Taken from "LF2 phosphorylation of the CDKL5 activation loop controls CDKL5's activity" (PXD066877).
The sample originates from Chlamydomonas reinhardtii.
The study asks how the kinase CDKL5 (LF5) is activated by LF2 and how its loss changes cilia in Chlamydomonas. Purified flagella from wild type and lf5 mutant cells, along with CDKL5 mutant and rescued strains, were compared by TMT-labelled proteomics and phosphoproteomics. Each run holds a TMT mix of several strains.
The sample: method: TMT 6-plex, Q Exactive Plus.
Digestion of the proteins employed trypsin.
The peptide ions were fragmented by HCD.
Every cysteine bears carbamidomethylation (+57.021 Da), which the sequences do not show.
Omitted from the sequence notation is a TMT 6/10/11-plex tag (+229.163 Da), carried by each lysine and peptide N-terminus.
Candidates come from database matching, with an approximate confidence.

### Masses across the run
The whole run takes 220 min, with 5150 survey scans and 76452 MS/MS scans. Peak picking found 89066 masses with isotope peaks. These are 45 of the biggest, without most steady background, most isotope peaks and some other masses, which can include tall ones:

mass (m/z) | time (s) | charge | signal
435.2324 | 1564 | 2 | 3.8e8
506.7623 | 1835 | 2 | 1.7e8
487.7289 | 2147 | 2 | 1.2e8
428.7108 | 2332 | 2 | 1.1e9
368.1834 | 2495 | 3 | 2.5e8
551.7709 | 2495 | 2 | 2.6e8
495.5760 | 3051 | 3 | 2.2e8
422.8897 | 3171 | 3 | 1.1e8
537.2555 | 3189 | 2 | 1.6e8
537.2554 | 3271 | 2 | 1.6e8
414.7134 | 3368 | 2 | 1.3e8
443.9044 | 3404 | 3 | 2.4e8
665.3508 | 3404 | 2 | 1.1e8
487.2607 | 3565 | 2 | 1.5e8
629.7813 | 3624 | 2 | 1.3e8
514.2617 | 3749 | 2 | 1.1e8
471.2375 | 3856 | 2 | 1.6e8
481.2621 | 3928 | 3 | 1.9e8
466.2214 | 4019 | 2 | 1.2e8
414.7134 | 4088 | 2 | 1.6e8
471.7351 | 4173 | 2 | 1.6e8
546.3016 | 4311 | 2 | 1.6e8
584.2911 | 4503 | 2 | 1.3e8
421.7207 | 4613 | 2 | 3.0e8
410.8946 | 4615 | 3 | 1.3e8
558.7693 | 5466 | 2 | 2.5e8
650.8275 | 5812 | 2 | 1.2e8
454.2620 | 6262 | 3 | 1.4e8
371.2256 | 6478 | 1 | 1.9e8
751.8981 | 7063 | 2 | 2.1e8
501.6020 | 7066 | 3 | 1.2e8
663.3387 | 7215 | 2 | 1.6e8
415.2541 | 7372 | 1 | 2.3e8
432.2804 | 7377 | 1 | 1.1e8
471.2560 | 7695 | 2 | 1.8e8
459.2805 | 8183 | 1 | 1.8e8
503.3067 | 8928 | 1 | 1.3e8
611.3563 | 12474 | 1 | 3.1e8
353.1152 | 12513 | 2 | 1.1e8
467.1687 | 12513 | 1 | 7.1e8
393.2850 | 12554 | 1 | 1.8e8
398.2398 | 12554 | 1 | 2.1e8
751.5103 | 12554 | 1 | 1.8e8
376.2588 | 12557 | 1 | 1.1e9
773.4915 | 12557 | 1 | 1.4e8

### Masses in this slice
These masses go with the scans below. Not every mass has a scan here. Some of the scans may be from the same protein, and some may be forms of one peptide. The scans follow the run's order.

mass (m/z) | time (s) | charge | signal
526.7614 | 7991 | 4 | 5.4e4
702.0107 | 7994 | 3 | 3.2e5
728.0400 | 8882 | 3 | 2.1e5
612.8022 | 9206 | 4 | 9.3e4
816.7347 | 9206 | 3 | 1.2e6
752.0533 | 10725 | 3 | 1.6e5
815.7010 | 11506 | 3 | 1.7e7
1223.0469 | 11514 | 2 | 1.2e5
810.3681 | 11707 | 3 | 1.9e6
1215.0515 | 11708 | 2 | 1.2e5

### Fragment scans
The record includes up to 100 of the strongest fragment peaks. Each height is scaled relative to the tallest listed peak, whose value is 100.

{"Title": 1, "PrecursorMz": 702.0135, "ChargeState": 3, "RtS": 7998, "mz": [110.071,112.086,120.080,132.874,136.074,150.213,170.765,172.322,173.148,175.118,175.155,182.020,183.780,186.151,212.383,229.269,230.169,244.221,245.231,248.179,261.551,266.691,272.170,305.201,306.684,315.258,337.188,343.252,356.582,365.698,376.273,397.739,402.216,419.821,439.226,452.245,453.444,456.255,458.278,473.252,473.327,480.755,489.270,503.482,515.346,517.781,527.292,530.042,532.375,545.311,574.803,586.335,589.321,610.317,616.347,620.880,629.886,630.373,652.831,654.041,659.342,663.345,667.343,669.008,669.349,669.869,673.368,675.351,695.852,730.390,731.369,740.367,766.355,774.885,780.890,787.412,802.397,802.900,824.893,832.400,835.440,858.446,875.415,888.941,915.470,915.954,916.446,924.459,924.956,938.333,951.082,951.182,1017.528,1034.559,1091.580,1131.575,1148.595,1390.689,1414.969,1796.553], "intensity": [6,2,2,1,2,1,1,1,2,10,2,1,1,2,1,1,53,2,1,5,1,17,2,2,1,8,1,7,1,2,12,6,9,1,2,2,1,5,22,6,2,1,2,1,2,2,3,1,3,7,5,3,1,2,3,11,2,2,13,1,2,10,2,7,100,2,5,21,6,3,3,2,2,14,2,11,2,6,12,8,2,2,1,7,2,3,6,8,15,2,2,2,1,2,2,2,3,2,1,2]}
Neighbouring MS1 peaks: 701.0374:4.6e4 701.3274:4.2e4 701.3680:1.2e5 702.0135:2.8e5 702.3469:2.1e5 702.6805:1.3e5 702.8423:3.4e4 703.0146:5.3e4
Matches:
* IDSAGGGAGGGGGS(ph)FDRK, high
From: Uncharacterized protein (CHLRE_10g430650v5, A0A2K3D9U7)
Ions assigned: imm. R-NH3 112.086 | imm. F 120.080 | cleaved tag 230.169 | y2++ 266.691 | a1 315.258 | b1 343.252 | y1 376.273 | y4++ 397.739 | b2 458.278 | y7-H3PO4++ 489.270 | y2-NH3 515.346 | y8-H3PO4++ 517.781 | y2 532.375 | b3 545.311 | y10-H3PO4++ 574.803 | y11-H3PO4++ 610.317 | b4 616.347 | y3-NH3 630.373 | y13-H3PO4++ 667.343 | prec-H3PO4+++ 669.349 | b5 673.368 | y14-H3PO4++ 695.852 | b6 730.390 | y15-H3PO4++ 731.369 | y16-H3PO4++ 774.885 | b7 787.412 | y17-H3PO4++ 832.400 | b8 858.446 | b9 915.470 | y8-H3PO4 1034.559 | y9-H3PO4 1091.580 | y10-H3PO4 1148.595 | y14-H3PO4 1390.689

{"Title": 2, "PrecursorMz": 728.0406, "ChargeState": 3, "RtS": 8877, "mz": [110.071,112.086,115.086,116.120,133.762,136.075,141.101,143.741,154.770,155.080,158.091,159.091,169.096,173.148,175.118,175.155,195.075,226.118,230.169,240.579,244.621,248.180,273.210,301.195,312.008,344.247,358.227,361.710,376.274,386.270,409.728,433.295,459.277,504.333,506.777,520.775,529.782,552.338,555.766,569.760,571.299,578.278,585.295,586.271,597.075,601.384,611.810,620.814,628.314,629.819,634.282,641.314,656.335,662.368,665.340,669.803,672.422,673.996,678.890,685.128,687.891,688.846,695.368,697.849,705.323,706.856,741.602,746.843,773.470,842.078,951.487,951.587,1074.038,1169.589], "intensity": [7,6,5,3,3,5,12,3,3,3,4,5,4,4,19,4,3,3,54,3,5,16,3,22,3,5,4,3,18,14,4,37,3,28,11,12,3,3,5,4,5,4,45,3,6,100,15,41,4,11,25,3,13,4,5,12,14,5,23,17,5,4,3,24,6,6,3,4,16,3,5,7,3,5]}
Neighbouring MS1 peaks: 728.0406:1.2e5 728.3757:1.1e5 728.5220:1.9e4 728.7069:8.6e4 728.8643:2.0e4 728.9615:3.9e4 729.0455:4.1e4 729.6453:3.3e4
Matches:
* RPSTS(ph)GGWEAATAPAGK, low
* RPST(ph)SGGWEAATAPAGK, very low
* RPS(ph)TSGGWEAATAPAGK, very low
Same sequence; the site is what is uncertain.
From: C2HC/C3H-type domain-containing protein (CHLRE_03g185950v5, A0A2K3DY33)
Ions assigned, assuming the first: imm. R-NH3 112.086 | int AP-CO 141.101 | imm. W 159.091 | int AP 169.096 | int PAG 226.118 | cleaved tag 230.169 | y4++ 301.195 | y1 376.274 | b1 386.270 | y2 433.295 | y3 504.333 | b8-H3PO4++ 520.775 | b3-H2O 552.338 | b8++ 569.760 | b9-H3PO4++ 585.295 | y4 601.384 | b10-H3PO4++ 620.814 | b9++ 634.282 | b11-H3PO4++ 656.335 | b10++ 669.803 | y5 672.422 | b11++ 705.323 | b12-H3PO4++ 706.856 | b12-H2O++ 746.843 | y6 773.470 | b9-H3PO4 1169.589

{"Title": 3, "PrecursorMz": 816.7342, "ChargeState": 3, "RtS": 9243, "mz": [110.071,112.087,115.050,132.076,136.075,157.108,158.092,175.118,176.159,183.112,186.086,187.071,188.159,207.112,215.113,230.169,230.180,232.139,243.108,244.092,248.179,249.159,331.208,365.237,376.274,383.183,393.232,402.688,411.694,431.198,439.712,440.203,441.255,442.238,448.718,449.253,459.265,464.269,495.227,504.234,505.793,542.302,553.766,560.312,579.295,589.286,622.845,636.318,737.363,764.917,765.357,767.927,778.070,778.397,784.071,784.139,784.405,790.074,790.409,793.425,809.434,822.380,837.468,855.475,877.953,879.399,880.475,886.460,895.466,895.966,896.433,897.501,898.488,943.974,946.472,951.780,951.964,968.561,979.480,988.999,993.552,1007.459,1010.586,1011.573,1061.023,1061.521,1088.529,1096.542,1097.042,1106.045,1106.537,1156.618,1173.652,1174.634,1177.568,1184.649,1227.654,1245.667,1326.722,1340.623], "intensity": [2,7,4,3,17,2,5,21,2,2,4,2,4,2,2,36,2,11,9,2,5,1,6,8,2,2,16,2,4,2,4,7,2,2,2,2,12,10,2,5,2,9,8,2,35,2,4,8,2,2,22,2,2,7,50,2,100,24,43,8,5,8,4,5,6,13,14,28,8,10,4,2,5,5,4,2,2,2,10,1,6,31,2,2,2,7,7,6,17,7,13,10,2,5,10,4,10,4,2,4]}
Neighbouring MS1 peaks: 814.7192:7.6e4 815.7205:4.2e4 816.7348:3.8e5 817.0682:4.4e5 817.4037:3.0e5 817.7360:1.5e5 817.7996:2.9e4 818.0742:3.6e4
Matches:
* YADGEGGQVAYIAQRT(ph)QVGR, high
From: cGMP-dependent protein kinase (CHLRE_12g493250v5, A8JDQ7)
Ions assigned: imm. R-NH3 112.087 | int GG 115.050 | imm. Y 136.075 | y1-H2O 157.108 | y1-NH3 158.092 | y1 175.118 | int GQ 186.086 | int AD 187.071 | y2-NH3 215.113 | cleaved tag 230.169 | y2 232.139 | int GGQ 243.108 | int ADG 244.092 | y3 331.208 | a1 365.237 | b1 393.232 | y4-H2O 441.255 | y4-NH3 442.238 | y8-H3PO4++ 449.253 | y4 459.265 | b2 464.269 | y9-H3PO4++ 505.793 | y5-H3PO4 542.302 | b3 579.295 | y11-H3PO4++ 622.845 | b4 636.318 | a5 737.363 | y14-H3PO4++ 764.917 | b5 765.357 | prec-H3PO4+++ 784.071 | prec-H3PO4+++ isotope 784.405 | y15-H3PO4++ 793.425 | b6 822.380 | b7 879.399 | y17-H3PO4++ 886.460 | y8-H3PO4 897.501 | y18-H3PO4++ 943.974 | b16-H3PO4++ 946.472 | b8 1007.459 | y9-H3PO4 1010.586 | y10-H3PO4 1173.652 | b10 1177.568 | b11 1340.623

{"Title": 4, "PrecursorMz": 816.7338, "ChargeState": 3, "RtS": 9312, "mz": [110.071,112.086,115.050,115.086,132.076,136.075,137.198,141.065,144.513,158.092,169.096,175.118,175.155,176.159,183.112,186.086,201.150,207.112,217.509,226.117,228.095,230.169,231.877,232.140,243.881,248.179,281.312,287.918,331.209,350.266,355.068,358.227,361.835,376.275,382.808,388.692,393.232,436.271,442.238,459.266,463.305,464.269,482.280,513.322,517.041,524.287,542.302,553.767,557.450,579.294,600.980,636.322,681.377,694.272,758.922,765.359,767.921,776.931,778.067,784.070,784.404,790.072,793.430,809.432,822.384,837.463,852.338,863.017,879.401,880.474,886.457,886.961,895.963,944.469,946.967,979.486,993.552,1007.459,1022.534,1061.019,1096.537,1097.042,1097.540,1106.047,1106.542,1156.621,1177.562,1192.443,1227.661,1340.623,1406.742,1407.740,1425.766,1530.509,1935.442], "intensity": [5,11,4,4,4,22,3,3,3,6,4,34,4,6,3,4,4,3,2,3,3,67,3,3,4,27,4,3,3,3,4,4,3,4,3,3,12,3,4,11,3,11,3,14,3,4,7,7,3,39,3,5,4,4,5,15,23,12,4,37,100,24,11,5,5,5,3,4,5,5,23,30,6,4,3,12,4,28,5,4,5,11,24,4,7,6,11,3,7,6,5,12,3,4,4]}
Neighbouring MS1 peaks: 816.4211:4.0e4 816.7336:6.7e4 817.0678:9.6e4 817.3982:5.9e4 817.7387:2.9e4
Same precursor as scan 3. The peaks in common include that scan's b7, b8, b10, b11, y1, y2, y3 and y4.
Matches:
* YADGEGGQVAYIAQRT(ph)QVGR, high
From: cGMP-dependent protein kinase (CHLRE_12g493250v5, A8JDQ7)
Ions assigned: imm. R-NH3 112.086 | imm. Y 136.075 | y1-NH3 158.092 | y1 175.118 | cleaved tag 230.169 | y2 232.140 | y3 331.209 | b1 393.232 | a2 436.271 | y4-NH3 442.238 | y4 459.266 | b2 464.269 | y5-H3PO4 542.302 | b3 579.294 | b4 636.322 | b5 765.359 | prec-H3PO4+++ 784.070 | prec-H3PO4+++ isotope 784.404 | y15-H3PO4++ 793.430 | b6 822.384 | b7 879.401 | y17-H3PO4++ 886.457 | y17-H3PO4++ isotope 886.961 | y19-H3PO4++ 979.486 | b8 1007.459 | b10 1177.562 | b11 1340.623

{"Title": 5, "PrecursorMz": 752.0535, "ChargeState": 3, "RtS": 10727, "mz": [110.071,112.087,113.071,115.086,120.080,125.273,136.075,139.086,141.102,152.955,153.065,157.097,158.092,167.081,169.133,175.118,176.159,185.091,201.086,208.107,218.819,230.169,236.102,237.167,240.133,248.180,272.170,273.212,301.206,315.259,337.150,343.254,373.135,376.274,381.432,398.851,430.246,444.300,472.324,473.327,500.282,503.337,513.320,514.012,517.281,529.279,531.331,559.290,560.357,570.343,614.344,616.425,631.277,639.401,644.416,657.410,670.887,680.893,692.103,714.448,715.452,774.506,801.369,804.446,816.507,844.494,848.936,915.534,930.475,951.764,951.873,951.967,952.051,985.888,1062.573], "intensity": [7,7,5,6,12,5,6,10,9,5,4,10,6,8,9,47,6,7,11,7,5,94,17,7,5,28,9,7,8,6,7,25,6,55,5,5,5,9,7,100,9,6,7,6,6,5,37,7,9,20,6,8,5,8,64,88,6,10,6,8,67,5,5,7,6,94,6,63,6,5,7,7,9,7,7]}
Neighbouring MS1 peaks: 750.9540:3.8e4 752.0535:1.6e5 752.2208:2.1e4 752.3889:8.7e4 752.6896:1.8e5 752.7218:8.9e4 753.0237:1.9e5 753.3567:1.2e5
Matches:
* LTSIAEAPSS(ph)PSM(ox)PSPK, medium
* LTSIAEAPSSPS(ph)M(ox)PSPK, very low
* LTSIAEAPS(ph)SPSM(ox)PSPK, very low
Same sequence; the site is what is uncertain.
From: Uncharacterized protein (CHLRE_10g430650v5, A0A2K3D9U7)
Ions assigned, assuming the first: int PS-CO 157.097 | int PS-H2O 167.081 | int PS 185.091 | int AE 201.086 | cleaved tag 230.169 | y2++ 237.167 | y3-NH3++ 272.170 | a1 315.259 | b1 343.254 | y1 376.274 | b2 444.300 | y2 473.327 | a3 503.337 | b3-H2O 513.320 | y8-H3PO4++ 529.279 | b3 531.331 | y3 560.357 | a4 616.425 | y4-H2O 639.401 | b4 644.416 | y4 657.410 | b5 715.452 | y5 804.446 | b6 844.494 | b7 915.534

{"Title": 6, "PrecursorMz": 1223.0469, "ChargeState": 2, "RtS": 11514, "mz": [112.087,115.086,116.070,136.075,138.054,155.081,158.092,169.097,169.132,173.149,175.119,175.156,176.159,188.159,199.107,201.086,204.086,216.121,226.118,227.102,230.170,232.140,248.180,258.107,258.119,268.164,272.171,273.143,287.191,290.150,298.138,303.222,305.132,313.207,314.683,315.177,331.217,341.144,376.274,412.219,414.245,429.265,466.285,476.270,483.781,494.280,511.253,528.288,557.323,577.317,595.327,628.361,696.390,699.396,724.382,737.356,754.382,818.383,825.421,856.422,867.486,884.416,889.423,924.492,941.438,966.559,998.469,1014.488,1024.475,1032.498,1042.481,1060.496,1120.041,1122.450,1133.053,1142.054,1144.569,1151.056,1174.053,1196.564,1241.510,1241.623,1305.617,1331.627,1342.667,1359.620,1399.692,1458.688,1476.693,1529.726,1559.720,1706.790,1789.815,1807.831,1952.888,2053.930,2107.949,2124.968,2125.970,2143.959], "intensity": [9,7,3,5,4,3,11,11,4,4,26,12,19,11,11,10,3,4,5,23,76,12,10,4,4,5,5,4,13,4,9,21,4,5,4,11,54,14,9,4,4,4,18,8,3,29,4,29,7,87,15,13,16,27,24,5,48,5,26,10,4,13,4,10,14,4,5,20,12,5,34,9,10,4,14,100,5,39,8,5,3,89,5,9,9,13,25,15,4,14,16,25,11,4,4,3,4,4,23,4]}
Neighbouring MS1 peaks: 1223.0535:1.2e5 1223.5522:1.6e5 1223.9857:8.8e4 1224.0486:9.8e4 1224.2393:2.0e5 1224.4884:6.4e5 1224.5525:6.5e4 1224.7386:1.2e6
Matches:
* TYT(ph)FCGTPGYVAPENVM(ox)GR, fairly high
From: cGMP-dependent protein kinase (CHLRE_12g493250v5, A8JDQ7)
Ions assigned: imm. R-NH3 112.087 | imm. Y 136.075 | y1-NH3 158.092 | y1 175.119 | cleaved tag 230.170 | y2 232.140 | int VAP 268.164 | int APE 298.138 | a1 303.222 | y3-CH4SO 315.177 | b1 331.217 | int PEN 341.144 | y4-CH4SO 414.245 | a2 466.285 | b2-H2O 476.270 | b2 494.280 | y5-CH4SO 528.288 | b3-H3PO4 577.317 | b4-H3PO4 724.382 | y7-CH4SO 754.382 | y7 818.383 | y8-CH4SO 825.421 | b5-H3PO4 884.416 | y8 889.423 | y9-CH4SO 924.492 | b6-H3PO4 941.438 | b7-H3PO4 1042.481 | b7-H2O 1122.450 | y11-CH4SO 1144.569 | prec-H3PO4++ 1174.053 | b9-H3PO4 1196.564 | y12-CH4SO 1241.623 | y12 1305.617 | y13-CH4SO 1342.667 | b10-H3PO4 1359.620 | y14-CH4SO 1399.692 | b11-H3PO4 1458.688 | b12-H3PO4 1529.726 | y15-CH4SO 1559.720 | y16-CH4SO 1706.790

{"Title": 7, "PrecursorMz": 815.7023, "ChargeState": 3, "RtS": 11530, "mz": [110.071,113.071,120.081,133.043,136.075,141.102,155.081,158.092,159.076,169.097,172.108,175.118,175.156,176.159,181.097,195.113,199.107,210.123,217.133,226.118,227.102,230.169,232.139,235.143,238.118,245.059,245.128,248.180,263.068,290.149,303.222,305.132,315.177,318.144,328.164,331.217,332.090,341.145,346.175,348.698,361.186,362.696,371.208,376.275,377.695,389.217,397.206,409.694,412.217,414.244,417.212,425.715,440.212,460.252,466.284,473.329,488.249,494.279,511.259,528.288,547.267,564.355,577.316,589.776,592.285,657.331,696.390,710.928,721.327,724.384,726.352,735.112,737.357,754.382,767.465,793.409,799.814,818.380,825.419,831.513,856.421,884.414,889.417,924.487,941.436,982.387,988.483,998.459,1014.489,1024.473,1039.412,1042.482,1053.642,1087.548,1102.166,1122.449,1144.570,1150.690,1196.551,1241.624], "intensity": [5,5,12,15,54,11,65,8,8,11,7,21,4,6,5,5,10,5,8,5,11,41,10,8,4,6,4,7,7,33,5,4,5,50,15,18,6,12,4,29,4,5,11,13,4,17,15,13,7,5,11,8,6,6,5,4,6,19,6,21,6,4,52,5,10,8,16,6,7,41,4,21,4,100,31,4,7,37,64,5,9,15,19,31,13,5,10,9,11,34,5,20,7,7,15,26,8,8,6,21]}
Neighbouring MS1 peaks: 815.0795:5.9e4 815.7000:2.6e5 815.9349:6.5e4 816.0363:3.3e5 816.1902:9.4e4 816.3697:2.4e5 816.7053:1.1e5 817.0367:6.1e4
The same neutral mass as scan 6, in a different charge state and at about the same time. Shared peaks include that scan's b1, b2, y1, y2, y7 and y8.
Matches:
* TYT(ph)FCGTPGYVAPENVM(ox)GR, high
From: cGMP-dependent protein kinase (CHLRE_12g493250v5, A8JDQ7)
Ions assigned: imm. F 120.081 | imm. C(cam) 133.043 | imm. Y 136.075 | y1-NH3 158.092 | y1 175.118 | cleaved tag 230.169 | y2 232.139 | a1 303.222 | y3-CH4SO 315.177 | int PGY 318.144 | b1 331.217 | int PEN 341.145 | y7-CH4SO++ 377.695 | int VAPE 397.206 | y7++ 409.694 | y4-CH4SO 414.244 | int PGYV 417.212 | int PENV 440.212 | a2 466.284 | int PGYVA 488.249 | b2 494.279 | y5-CH4SO 528.288 | b3-H3PO4 577.316 | y5 592.285 | y6-CH4SO 657.331 | y6 721.327 | b4-H3PO4 724.384 | y7-CH4SO 754.382 | y7 818.380 | y8-CH4SO 825.419 | b5-H3PO4 884.414 | y8 889.417 | y9-CH4SO 924.487 | b6-H3PO4 941.436 | b5 982.387 | y9 988.483 | b6 1039.412 | b7-H3PO4 1042.482 | y10-CH4SO 1087.548 | b7-H2O 1122.449 | y11-CH4SO 1144.570 | b9-H3PO4 1196.551 | y12-CH4SO 1241.624

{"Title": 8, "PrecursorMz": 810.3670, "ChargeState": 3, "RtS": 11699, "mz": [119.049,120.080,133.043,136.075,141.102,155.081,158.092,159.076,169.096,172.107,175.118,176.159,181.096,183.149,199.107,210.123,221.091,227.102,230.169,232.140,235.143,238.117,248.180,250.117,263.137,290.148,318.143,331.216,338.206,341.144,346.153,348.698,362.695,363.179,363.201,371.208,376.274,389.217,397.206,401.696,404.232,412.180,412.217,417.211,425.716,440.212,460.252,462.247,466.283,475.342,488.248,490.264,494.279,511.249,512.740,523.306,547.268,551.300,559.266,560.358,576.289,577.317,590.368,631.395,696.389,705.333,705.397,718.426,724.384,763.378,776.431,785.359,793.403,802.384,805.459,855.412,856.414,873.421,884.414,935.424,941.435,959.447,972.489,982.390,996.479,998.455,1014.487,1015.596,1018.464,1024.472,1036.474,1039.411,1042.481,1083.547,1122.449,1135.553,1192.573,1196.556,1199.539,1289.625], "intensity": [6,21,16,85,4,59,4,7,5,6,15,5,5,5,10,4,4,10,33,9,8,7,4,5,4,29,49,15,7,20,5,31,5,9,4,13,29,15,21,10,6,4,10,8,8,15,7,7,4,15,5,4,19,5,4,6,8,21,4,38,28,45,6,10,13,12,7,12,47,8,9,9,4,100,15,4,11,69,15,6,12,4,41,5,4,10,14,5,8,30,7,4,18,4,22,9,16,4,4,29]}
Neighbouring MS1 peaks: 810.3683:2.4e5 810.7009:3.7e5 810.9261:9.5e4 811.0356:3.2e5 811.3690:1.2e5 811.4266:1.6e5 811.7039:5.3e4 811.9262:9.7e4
Compared with scan 6, this peptide measures about 16.00 Da lighter. The peaks in common include scan 6's b1, b2, y1 and y2. Moved by the same mass: scan 6's y7 to 802.384, y8 to 873.421, y12 to 1289.625.
Matches:
* TYT(ph)FCGTPGYVAPENVMGR, high
From: cGMP-dependent protein kinase (CHLRE_12g493250v5, A8JDQ7)
Ions assigned: imm. F 120.080 | imm. C(cam) 133.043 | imm. Y 136.075 | int AP-CO 141.102 | int PG 155.081 | y1-NH3 158.092 | int GT 159.076 | int AP 169.096 | y1 175.118 | int TP-H2O 181.096 | int TP 199.107 | int GY 221.091 | int PE 227.102 | cleaved tag 230.169 | y2 232.140 | int YV-CO 235.143 | int YV 263.137 | int PGY 318.143 | b1 331.216 | int PEN 341.144 | y3-NH3 346.153 | y3 363.179 | int VAPE 397.206 | y7++ 401.696 | int APEN 412.180 | int PGYV 417.211 | int PENV 440.212 | y4 462.247 | a2 466.283 | int PGYVA 488.248 | b2 494.279 | y5-NH3 559.266 | y5 576.289 | b3-H3PO4 577.317 | y6 705.333 | b4-H3PO4 724.384 | y7-NH3 785.359 | y7 802.384 | y8-H2O 855.412 | y8 873.421 | b5-H3PO4 884.414 | b6-H3PO4 941.435 | y9 972.489 | b5 982.390 | b6 1039.411 | b7-H3PO4 1042.481 | b7-H2O 1122.449 | y10 1135.553 | y11 1192.573 | b9-H3PO4 1196.556 | y12 1289.625

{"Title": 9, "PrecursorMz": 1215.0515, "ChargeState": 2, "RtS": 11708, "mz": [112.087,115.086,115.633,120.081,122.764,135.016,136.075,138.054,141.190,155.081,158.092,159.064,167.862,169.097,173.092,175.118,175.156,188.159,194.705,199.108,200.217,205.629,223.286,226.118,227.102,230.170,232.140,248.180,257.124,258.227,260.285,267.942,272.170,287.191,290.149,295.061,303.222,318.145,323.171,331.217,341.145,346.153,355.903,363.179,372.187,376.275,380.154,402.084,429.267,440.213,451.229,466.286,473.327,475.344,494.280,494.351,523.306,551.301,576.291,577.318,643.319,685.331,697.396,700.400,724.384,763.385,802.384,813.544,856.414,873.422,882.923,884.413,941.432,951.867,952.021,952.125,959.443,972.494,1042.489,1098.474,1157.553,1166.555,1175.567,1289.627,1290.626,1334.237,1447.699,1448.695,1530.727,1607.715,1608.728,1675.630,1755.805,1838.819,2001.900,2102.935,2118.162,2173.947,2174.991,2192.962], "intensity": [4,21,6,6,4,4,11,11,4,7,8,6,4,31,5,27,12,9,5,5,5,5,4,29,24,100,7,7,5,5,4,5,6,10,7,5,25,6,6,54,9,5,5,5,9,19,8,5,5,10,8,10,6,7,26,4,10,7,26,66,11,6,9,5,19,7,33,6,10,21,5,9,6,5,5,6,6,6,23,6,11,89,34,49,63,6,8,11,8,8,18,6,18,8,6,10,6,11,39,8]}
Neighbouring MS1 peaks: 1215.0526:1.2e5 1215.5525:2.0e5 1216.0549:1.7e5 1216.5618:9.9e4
Same neutral mass as scan 8, in a different charge state and at about the same time. Recurring here: that scan's y1, y2, y3, y5, y7, y8, y9 and y12.
Matches:
* TYT(ph)FCGTPGYVAPENVMGR, high
From: cGMP-dependent protein kinase (CHLRE_12g493250v5, A8JDQ7)
Ions assigned: imm. R-NH3 112.087 | imm. F 120.081 | imm. Y 136.075 | y1-NH3 158.092 | y1 175.118 | cleaved tag 230.170 | y2 232.140 | a1 303.222 | int PGY 318.145 | b1 331.217 | int PEN 341.145 | y3-NH3 346.153 | y3 363.179 | int PENV 440.213 | a2 466.286 | b2 494.280 | y5 576.291 | b3-H3PO4 577.318 | b4-H3PO4 724.384 | y7 802.384 | y8 873.422 | b5-H3PO4 884.413 | b6-H3PO4 941.432 | y9 972.494 | b7-H3PO4 1042.489 | y12 1289.627 | y12 isotope 1290.626 | y14 1447.699 | y14 isotope 1448.695 | y15 1607.715

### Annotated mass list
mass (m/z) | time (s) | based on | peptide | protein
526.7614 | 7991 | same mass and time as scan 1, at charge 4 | IDSAGGGAGGGGGS(ph)FDRK | Uncharacterized protein (A0A2K3D9U7)
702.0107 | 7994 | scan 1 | IDSAGGGAGGGGGS(ph)FDRK | Uncharacterized protein (A0A2K3D9U7)
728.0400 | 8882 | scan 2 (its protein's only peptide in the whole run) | RPSTS(ph)GGWEAATAPAGK (site uncertain) | C2HC/C3H-type domain-containing protein (A0A2K3DY33) (rests on one peptide)
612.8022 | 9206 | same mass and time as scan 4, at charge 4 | YADGEGGQVAYIAQRT(ph)QVGR | cGMP-dependent protein kinase (A8JDQ7)
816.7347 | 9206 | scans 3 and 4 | YADGEGGQVAYIAQRT(ph)QVGR | cGMP-dependent protein kinase (A8JDQ7)
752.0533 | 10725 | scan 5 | LTSIAEAPSS(ph)PSM(ox)PSPK (site uncertain) | Uncharacterized protein (A0A2K3D9U7)
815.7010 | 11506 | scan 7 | TYT(ph)FCGTPGYVAPENVM(ox)GR | cGMP-dependent protein kinase (A8JDQ7)
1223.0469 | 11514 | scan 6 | TYT(ph)FCGTPGYVAPENVM(ox)GR | cGMP-dependent protein kinase (A8JDQ7)
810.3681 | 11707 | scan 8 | TYT(ph)FCGTPGYVAPENVMGR | cGMP-dependent protein kinase (A8JDQ7)
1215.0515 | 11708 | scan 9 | TYT(ph)FCGTPGYVAPENVMGR | cGMP-dependent protein kinase (A8JDQ7)

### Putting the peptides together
- Scans 1 and 5: 2 peptides of Uncharacterized protein (CHLRE_10g430650v5, A0A2K3D9U7). These scans cover residues 450-466 and 472-489 of its 588 residues.
- Scans 3, 4, 6, 7, 8 and 9: 2 peptides of cGMP-dependent protein kinase (CHLRE_12g493250v5, A8JDQ7). These scans cover residues 8-27 and 553-571 of its 720 residues.